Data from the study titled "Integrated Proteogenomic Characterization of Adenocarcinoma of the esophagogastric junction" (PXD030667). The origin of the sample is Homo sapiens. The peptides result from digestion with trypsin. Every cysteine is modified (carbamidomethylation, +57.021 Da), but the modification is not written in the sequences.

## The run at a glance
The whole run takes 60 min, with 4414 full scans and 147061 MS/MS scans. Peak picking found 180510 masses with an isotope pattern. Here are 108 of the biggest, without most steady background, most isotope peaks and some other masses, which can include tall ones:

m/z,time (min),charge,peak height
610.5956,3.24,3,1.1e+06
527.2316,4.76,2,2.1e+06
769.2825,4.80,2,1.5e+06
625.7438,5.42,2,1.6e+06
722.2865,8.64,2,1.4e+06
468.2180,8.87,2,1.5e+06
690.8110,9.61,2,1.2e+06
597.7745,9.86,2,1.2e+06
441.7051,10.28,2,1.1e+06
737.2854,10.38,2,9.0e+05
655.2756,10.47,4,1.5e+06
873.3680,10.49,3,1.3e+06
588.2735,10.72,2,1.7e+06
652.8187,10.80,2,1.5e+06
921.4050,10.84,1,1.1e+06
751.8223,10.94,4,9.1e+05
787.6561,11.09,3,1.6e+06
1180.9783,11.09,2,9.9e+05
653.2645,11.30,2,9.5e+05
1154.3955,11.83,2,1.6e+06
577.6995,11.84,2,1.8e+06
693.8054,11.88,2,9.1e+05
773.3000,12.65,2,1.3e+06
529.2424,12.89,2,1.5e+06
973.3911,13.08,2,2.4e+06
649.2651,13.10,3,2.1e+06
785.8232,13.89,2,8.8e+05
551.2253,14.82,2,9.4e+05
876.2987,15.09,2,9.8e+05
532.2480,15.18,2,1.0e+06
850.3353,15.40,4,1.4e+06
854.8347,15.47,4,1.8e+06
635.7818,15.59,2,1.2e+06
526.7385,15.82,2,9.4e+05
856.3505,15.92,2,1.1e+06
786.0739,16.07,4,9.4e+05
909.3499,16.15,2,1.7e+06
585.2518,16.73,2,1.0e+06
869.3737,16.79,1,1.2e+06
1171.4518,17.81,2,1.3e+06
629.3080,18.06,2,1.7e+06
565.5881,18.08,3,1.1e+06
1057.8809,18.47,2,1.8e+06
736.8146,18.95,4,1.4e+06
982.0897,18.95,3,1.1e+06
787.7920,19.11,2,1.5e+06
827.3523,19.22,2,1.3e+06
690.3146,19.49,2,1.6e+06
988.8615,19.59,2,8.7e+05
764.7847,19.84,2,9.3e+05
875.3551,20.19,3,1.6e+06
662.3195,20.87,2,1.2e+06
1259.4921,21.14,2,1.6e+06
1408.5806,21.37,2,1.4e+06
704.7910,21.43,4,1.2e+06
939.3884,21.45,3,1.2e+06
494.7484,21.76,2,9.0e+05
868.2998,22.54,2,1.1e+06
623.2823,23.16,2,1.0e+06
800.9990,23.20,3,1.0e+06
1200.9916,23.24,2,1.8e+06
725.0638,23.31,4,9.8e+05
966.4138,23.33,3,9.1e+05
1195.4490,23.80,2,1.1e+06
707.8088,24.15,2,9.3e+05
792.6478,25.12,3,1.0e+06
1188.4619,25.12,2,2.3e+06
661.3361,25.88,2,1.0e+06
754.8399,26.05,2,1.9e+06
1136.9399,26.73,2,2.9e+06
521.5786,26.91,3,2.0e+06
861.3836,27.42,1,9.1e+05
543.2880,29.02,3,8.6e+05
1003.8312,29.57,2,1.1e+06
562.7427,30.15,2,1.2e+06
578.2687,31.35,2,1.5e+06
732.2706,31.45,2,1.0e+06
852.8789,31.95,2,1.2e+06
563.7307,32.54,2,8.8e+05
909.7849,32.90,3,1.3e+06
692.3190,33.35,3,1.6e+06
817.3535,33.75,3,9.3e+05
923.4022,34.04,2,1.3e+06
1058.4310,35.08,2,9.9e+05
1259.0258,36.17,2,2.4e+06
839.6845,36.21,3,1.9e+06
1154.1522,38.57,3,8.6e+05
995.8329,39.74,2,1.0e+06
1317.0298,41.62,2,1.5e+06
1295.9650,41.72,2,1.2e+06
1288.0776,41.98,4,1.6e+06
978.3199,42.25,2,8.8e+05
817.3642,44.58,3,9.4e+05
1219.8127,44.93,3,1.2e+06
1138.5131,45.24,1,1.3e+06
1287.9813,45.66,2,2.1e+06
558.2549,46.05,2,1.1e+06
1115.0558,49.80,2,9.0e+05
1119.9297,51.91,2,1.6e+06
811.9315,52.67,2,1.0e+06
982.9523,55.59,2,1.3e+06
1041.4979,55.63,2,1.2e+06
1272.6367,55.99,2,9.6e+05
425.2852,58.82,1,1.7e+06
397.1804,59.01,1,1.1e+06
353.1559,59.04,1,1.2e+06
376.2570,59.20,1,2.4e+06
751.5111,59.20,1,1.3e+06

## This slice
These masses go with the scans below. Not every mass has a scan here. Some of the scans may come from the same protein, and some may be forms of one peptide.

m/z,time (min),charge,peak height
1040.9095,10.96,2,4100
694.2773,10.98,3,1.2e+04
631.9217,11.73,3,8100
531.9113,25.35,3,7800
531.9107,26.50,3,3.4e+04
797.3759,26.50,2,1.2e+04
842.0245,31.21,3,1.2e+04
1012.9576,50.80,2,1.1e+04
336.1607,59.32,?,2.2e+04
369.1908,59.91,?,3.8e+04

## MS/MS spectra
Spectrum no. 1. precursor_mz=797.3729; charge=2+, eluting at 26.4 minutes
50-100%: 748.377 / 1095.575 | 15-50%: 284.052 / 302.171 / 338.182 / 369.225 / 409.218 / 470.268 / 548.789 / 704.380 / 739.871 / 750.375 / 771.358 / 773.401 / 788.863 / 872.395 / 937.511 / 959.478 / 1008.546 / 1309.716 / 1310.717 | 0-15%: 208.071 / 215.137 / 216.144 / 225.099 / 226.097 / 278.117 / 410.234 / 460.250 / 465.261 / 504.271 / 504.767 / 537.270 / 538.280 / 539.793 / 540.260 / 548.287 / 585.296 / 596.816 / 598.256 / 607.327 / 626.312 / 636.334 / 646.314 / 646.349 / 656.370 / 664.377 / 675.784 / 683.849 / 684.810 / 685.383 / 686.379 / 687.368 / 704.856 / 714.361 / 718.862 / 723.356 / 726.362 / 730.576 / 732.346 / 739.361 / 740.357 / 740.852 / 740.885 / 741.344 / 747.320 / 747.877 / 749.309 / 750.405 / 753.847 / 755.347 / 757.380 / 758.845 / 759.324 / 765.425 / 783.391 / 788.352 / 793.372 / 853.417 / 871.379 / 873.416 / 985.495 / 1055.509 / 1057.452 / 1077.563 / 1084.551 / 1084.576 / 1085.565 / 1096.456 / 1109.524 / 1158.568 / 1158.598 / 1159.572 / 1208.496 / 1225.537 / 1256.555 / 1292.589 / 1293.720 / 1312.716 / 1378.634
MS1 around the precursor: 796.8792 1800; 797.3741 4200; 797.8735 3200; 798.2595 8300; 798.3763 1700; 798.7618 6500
Ions assigned: 369.225 [y3+] | 470.268 [y4+] | 607.327 [y5+] | 704.380 [y6+] | 871.379 [y7+] | 1057.452 [y8+] | 1256.555 [y10+] | 753.847 [y12++] | 225.099 [b2+] | 338.182 [b3+] | 409.218 [b4+] | 537.270 [b5+] | 723.356 [b6+] | 1225.537 [b10+] | 686.379 [y6-H2O+] | 687.368 [y6-NH3+] | 773.401 [y7-H3PO4+] | 959.478 [y8-H3PO4+] | 1158.568 [y10-H3PO4+] | 636.334 [y11-H3PO4++] | 704.856 [y12-H3PO4++] | 1208.496 [b10-NH3+] | 748.377 [precursor-H3PO4++] | 788.352 [precursor-H2O++] | 788.863 [precursor-NH3++] | 1159.572 [y10-H3PO4+ M+1]
Assignment: SHIAQWS(ph)PHTPPR [very high, 99%]
Source protein: Interleukin-6 receptor subunit beta (IL6ST, P40189)

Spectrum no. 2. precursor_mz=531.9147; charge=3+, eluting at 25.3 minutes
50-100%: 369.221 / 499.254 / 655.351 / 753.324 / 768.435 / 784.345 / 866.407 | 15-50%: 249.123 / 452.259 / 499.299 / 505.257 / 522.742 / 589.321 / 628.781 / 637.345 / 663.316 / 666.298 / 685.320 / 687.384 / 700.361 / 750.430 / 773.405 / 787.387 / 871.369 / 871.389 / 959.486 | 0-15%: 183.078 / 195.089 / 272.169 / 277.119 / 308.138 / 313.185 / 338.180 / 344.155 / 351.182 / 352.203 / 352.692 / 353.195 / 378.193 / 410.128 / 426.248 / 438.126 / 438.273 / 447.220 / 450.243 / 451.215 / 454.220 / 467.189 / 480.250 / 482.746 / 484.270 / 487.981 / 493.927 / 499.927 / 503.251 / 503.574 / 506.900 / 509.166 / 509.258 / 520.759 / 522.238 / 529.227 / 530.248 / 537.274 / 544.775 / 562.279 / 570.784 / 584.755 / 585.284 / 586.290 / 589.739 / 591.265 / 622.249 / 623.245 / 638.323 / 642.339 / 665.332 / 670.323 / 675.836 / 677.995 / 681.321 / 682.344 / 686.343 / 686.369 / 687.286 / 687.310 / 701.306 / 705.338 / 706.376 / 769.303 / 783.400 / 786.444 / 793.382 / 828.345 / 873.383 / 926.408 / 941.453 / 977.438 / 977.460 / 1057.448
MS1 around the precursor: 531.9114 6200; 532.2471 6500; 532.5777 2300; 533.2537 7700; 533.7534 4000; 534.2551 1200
The same neutral mass as scan 1, in a different charge state. A modification may sit on another residue here, which would move the fragments between the two sites. Recurring here: that scan's b3+, b5+, y3+, y7+ and y8+.
Ions assigned: 272.169 [y2+] | 369.221 [y3+] | 687.286 [y5+] | 344.155 [y5++] | 784.345 [y6+] | 871.389 [y7+] | 1057.448 [y8+] | 529.227 [y8++] | 628.781 [y10++] | 685.320 [y11++] | 338.180 [b3+] | 537.274 [b5+] | 454.220 [b8++] | 522.742 [b9++] | 352.203 [y3-NH3+] | 452.259 [y4-H3PO4+] | 589.321 [y5-H3PO4+] | 686.369 [y6-H3PO4+] | 773.405 [y7-H3PO4+] | 959.486 [y8-H3PO4+] | 480.250 [y8-H3PO4++] | 584.755 [y9-NH3++] | 705.338 [b6-H2O+] | 701.306 [b12-H2O++] | 499.254 [precursor-H3PO4+++] | 313.185 [int IAQ] | 450.243 [int HIAQ]
Assignment: SHIAQWSPHT(ph)PPR [very high, 99%]
Source protein: Interleukin-6 receptor subunit beta (IL6ST, P40189)

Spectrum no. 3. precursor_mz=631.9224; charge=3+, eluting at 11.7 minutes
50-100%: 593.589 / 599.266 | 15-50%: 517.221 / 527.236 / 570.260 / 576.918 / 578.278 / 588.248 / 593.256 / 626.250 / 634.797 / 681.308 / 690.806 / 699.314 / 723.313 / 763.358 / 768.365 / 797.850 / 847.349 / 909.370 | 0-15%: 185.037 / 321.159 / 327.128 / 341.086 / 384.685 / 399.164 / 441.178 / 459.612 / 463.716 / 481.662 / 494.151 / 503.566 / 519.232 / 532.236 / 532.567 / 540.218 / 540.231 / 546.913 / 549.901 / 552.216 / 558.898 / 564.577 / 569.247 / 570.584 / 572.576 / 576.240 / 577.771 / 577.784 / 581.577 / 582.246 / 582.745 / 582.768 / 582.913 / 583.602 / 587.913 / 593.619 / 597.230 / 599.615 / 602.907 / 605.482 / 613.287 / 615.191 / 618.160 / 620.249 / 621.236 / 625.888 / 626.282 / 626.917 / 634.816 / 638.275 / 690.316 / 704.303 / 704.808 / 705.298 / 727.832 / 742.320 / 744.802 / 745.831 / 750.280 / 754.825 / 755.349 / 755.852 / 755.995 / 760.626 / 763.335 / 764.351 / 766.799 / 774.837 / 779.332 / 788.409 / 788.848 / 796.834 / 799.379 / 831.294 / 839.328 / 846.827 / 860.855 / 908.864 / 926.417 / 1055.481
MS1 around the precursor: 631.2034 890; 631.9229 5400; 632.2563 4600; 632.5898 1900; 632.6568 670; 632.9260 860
Ions assigned: 768.365 [y7+] | 384.685 [y7++] | 926.417 [y9+] | 463.716 [y9++] | 1055.481 [y10+] | 577.771 [y11++] | 634.797 [y12++] | 699.314 [y13++] | 763.358 [y14++] | 517.221 [y5-NH3+] | 613.287 [y6-H2O+] | 519.232 [y10-H2O++] | 626.282 [y12-NH3++] | 690.316 [y13-H2O++] | 690.806 [y13-NH3++] | 754.825 [y14-NH3++] | 797.850 [y15-H2O++] | 399.164 [b4-H3PO4+] | 796.834 [b15-H3PO4++] | 341.086 [a3+] | 599.266 [precursor-H3PO4+++] | 626.250 [precursor-NH3+++]
Assignment: S(ph)NSQENVEASHPSQDGK [low, 50%]; SNS(ph)QENVEASHPSQDGK [low, 45%]
Source protein: Amyloid-beta A4 precursor protein-binding family A member 1 (APBA1, Q02410)

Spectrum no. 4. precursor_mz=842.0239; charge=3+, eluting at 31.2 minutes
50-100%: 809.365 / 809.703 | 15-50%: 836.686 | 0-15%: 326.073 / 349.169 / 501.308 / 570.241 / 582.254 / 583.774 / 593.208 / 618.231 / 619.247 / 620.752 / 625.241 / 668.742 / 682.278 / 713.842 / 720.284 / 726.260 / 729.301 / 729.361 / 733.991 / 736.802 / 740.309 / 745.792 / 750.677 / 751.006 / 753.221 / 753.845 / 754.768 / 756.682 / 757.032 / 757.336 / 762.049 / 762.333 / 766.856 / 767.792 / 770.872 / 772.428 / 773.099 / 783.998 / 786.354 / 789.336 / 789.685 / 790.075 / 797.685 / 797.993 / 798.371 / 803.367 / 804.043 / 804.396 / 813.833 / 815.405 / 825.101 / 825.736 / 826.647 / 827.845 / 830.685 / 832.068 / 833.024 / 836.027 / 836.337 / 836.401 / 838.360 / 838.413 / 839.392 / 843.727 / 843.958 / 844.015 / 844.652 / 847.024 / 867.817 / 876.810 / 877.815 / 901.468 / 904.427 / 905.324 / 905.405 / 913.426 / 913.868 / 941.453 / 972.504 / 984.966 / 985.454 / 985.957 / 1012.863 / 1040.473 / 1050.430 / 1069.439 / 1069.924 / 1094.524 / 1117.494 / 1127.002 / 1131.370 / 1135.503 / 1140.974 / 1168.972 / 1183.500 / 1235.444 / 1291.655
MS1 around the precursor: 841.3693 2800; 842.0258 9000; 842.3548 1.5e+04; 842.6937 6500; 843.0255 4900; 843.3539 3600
Ions assigned: 501.308 [y5+] | 772.428 [y8+] | 901.468 [y9+] | 972.504 [y10+] | 713.842 [y14++] | 770.872 [y15++] | 839.392 [y16++] | 941.453 [y18++] | 984.966 [y19++] | 1183.500 [y22++] | 789.336 [y22+++] | 326.073 [b3+] | 1235.444 [b11+] | 618.231 [b11++] | 668.742 [b12++] | 726.260 [b13++] | 876.810 [b16++] | 905.324 [b17++] | 904.427 [y17-NH3++] | 1040.473 [y20-H2O++] | 767.792 [b14-H2O++] | 827.845 [b16-H3PO4++] | 867.817 [b16-H2O++] | 913.868 [b18-H3PO4++] | 809.365 [precursor-H3PO4+++] | 836.027 [precursor-H2O+++] | 836.337 [precursor-NH3+++] | 809.703 [precursor-H3PO4+++ M+1]
Assignment: SAS(ph)TESGFHNHTDTAEGDVIAAAR [low, 55%]; S(ph)ASTESGFHNHTDTAEGDVIAAAR [very low, 25%]; SASTES(ph)GFHNHTDTAEGDVIAAAR [very low, 10%]; SAST(ph)ESGFHNHTDTAEGDVIAAAR [very low, 5%]
Source protein: Amyloid-beta A4 precursor protein-binding family A member 1 (APBA1, Q02410)

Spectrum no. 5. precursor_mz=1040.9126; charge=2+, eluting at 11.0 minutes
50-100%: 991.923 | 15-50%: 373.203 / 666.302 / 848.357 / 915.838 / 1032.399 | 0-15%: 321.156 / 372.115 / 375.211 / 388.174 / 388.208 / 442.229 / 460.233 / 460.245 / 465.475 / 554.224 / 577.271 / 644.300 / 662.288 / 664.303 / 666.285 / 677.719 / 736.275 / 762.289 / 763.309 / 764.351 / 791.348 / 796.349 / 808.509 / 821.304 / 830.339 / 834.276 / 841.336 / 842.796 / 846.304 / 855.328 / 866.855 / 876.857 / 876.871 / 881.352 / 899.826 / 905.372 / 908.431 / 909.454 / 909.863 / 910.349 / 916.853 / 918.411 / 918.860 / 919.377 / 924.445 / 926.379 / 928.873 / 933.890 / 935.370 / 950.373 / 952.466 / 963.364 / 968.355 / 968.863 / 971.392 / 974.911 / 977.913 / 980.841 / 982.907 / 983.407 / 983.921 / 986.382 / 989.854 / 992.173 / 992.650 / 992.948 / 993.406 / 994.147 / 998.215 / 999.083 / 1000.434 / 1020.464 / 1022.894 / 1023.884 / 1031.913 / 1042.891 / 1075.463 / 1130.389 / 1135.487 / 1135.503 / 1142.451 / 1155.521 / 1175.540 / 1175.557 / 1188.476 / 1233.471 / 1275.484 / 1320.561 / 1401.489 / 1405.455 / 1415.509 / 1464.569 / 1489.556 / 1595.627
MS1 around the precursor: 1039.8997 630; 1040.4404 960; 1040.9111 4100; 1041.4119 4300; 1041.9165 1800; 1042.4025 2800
Ions assigned: 373.203 [y3+] | 460.245 [y4+] | 662.288 [y6+] | 791.348 [y7+] | 848.357 [y8+] | 1130.389 [y10+] | 1415.509 [y12+] | 915.838 [y15++] | 388.208 [b3+] | 666.302 [b5+] | 1233.471 [b9+] | 442.229 [y4-H2O+] | 644.300 [y6-H2O+] | 830.339 [y8-H2O+] | 1595.627 [y14-H3PO4+] | 866.855 [y15-H3PO4++] | 935.370 [y16-H3PO4++] | 1020.464 [b8-H3PO4+] | 1135.487 [b9-H3PO4+] | 1489.556 [b12-NH3+] | 846.304 [b14-NH3++] | 918.860 [b16-H3PO4++] | 991.923 [precursor-H3PO4++] | 1031.913 [precursor-H2O++] | 1032.399 [precursor-NH3++]
Assignment: LHHYDERS(ph)DGESDSPEK [very high, 99%]
Source protein: Amyloid-beta A4 precursor protein-binding family A member 1 (APBA1, Q02410)

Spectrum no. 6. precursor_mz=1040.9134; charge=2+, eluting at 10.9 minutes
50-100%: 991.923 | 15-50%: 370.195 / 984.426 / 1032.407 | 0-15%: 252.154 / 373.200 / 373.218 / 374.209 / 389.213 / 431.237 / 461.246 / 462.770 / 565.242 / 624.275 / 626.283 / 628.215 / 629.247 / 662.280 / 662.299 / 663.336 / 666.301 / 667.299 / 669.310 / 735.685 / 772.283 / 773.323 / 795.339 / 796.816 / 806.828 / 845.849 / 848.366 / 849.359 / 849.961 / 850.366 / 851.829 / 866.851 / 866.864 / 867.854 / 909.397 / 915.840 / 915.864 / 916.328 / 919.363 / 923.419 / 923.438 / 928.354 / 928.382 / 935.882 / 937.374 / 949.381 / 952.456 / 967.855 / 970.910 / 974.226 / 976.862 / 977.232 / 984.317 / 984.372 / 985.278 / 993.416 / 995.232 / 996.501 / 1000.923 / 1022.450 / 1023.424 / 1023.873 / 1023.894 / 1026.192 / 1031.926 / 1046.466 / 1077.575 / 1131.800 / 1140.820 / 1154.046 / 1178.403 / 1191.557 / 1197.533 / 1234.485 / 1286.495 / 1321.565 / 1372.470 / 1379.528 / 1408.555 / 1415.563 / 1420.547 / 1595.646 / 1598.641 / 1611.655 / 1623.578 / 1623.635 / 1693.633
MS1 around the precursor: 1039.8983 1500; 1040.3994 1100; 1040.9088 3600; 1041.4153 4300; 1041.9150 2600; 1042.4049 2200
Same precursor as scan 5 and at about the same time. The peaks in common include scan 5's b5+, y6+, y8+ and y15++.
Ions assigned: 662.299 [y6+] | 848.366 [y8+] | 1286.495 [y11+] | 1693.633 [y14+] | 915.840 [y15++] | 984.372 [y16++] | 666.301 [b5+] | 795.339 [b6+] | 967.855 [b16++] | 773.323 [y7-H2O+] | 1595.646 [y14-H3PO4+] | 866.851 [y15-H3PO4++] | 370.195 [b3-H2O+] | 1321.565 [b11-H3PO4+] | 991.923 [precursor-H3PO4++] | 1031.926 [precursor-H2O++] | 1032.407 [precursor-NH3++]
Assignment: LHHYDERS(ph)DGESDSPEK [very high, 99%]
Source protein: Amyloid-beta A4 precursor protein-binding family A member 1 (APBA1, Q02410)

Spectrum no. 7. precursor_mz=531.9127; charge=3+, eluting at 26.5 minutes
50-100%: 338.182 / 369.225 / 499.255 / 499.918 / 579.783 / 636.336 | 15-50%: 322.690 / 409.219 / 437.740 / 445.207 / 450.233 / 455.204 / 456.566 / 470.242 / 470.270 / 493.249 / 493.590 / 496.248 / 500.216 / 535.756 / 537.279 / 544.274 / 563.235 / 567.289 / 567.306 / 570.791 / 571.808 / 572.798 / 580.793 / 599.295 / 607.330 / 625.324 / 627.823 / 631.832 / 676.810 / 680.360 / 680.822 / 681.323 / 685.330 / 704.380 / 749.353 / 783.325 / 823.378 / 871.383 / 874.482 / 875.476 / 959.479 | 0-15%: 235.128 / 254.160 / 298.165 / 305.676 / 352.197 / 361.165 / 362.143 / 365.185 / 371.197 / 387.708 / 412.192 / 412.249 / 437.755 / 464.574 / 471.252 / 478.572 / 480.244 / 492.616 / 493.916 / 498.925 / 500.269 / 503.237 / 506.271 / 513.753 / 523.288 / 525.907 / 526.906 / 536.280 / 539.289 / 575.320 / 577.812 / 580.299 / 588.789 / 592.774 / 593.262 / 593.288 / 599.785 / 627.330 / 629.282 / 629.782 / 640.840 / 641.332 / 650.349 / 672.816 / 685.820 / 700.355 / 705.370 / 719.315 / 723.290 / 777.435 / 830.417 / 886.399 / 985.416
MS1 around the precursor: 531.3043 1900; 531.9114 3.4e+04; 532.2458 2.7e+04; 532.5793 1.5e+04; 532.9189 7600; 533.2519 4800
The same precursor as scan 2. A modification may sit on another residue here, which would move the fragments between the two sites. Shared peaks include scan 2's b3+, b5+, y3+, y7+ and y11++.
Ions assigned: 369.225 [y3+] | 470.270 [y4+] | 607.330 [y5+] | 704.380 [y6+] | 871.383 [y7+] | 593.262 [y9++] | 685.330 [y11++] | 338.182 [b3+] | 409.219 [b4+] | 537.279 [b5+] | 254.160 [y2-H2O+] | 352.197 [y3-NH3+] | 959.479 [y8-H3PO4+] | 480.244 [y8-H3PO4++] | 544.274 [y9-H3PO4++] | 636.336 [y11-H3PO4++] | 676.810 [y11-NH3++] | 513.753 [b9-H3PO4++] | 499.255 [precursor-H3PO4+++] | 525.907 [precursor-H2O+++]
Assignment: SHIAQWS(ph)PHTPPR [very high, 99%]
Source protein: Interleukin-6 receptor subunit beta (IL6ST, P40189)

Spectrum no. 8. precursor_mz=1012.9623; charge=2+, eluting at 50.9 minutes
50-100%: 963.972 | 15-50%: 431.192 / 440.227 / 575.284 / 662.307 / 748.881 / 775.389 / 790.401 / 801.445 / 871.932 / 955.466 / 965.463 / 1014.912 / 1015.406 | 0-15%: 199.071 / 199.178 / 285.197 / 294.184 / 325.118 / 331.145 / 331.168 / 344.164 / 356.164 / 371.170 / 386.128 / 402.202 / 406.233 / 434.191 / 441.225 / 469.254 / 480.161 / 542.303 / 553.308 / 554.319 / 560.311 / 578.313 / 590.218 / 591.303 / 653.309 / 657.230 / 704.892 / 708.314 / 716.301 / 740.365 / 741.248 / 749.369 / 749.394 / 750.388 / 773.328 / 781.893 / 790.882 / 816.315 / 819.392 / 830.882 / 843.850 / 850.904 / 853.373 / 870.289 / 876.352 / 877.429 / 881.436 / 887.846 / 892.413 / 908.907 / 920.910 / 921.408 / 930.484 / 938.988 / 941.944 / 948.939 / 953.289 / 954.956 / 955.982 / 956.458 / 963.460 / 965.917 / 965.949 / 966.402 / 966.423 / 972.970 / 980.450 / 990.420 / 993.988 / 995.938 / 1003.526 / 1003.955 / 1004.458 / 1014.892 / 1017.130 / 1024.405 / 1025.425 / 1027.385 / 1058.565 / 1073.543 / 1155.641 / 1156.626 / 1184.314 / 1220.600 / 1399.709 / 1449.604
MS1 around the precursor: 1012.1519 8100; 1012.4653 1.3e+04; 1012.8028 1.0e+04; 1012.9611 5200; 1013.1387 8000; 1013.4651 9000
Ions assigned: 591.303 [y4+] | 801.445 [y6+] | 930.484 [y7+] | 1058.565 [y8+] | 1155.641 [y9+] | 578.313 [y9++] | 1399.709 [y11+] | 748.881 [y12++] | 920.910 [y14++] | 741.248 [b6+] | 870.289 [b7+] | 740.365 [y12-NH3++] | 790.401 [y13-H3PO4++] | 830.882 [y13-NH3++] | 871.932 [y14-H3PO4++] | 431.192 [b4-H3PO4+] | 963.972 [precursor-H3PO4++] | 1003.955 [precursor-H2O++] | 1004.458 [precursor-NH3++] | 921.408 [y14++ M+1]
Assignment: SPYT(ph)PDEPKEPIWVMR [high, 95%]
Source protein: Amyloid-beta A4 precursor protein-binding family A member 1 (APBA1, Q02410)

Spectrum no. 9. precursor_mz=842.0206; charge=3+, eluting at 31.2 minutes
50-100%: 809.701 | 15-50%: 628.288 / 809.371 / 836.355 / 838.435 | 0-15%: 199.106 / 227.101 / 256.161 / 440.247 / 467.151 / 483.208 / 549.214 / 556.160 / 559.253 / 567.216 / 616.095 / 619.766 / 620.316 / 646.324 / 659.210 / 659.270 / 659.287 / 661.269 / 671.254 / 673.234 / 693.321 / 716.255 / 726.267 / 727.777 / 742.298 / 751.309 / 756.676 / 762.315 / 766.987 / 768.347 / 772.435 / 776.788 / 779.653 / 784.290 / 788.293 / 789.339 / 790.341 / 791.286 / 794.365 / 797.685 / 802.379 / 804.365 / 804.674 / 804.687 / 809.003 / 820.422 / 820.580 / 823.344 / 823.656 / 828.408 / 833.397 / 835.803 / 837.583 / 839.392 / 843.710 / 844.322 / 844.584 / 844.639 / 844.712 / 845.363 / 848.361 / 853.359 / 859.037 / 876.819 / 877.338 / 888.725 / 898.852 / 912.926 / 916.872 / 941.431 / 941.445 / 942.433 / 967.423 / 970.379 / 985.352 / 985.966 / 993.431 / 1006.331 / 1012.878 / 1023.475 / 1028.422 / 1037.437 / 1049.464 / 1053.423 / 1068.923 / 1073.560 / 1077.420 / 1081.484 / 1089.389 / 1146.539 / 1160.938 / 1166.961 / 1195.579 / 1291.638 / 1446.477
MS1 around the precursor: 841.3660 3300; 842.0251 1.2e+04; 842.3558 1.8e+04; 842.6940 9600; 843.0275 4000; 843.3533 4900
Ions assigned: 772.435 [y8+] | 1073.560 [y11+] | 839.392 [y16++] | 912.926 [y17++] | 941.445 [y18++] | 1049.464 [y20++] | 556.160 [b5+] | 726.267 [b13++] | 776.788 [b14++] | 876.819 [b16++] | 1068.923 [b20++] | 619.766 [b12-H3PO4++] | 1166.961 [b23-NH3++] | 809.371 [precursor-H3PO4+++] | 836.355 [precursor-NH3+++] | 809.701 [precursor-H3PO4+++ M+1]
Assignment: S(ph)ASTESGFHNHTDTAEGDVIAAAR [moderate, 65%]; SAS(ph)TESGFHNHTDTAEGDVIAAAR [very low, 10%]; SAST(ph)ESGFHNHTDTAEGDVIAAAR [very low, 10%]; other [very low, 15%]
Source protein: Amyloid-beta A4 precursor protein-binding family A member 1 (APBA1, Q02410)

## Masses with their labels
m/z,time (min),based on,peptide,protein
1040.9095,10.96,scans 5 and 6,LHHYDERS(ph)DGESDSPEK,APBA1
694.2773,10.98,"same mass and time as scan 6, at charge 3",LHHYDERS(ph)DGESDSPEK,APBA1
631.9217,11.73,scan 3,S(ph)NSQENVEASHPSQDGK (site uncertain),APBA1
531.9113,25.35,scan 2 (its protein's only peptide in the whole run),SHIAQWSPHT(ph)PPR,IL6ST (rests on one peptide)
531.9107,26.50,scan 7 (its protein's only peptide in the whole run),SHIAQWS(ph)PHTPPR,IL6ST (rests on one peptide)
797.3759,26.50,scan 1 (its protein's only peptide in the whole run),SHIAQWS(ph)PHTPPR,IL6ST (rests on one peptide)
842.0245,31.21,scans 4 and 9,S(ph)ASTESGFHNHTDTAEGDVIAAAR (site uncertain),APBA1
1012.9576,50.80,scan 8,SPYT(ph)PDEPKEPIWVMR,APBA1
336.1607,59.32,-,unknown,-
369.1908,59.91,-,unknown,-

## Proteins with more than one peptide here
- Scans 3, 4, 5, 6, 8 and 9: 4 peptides of Amyloid-beta A4 precursor protein-binding family A member 1 (APBA1, Q02410). These scans cover residues 78-101, 235-251, 367-382 and 566-582 of its 837 residues.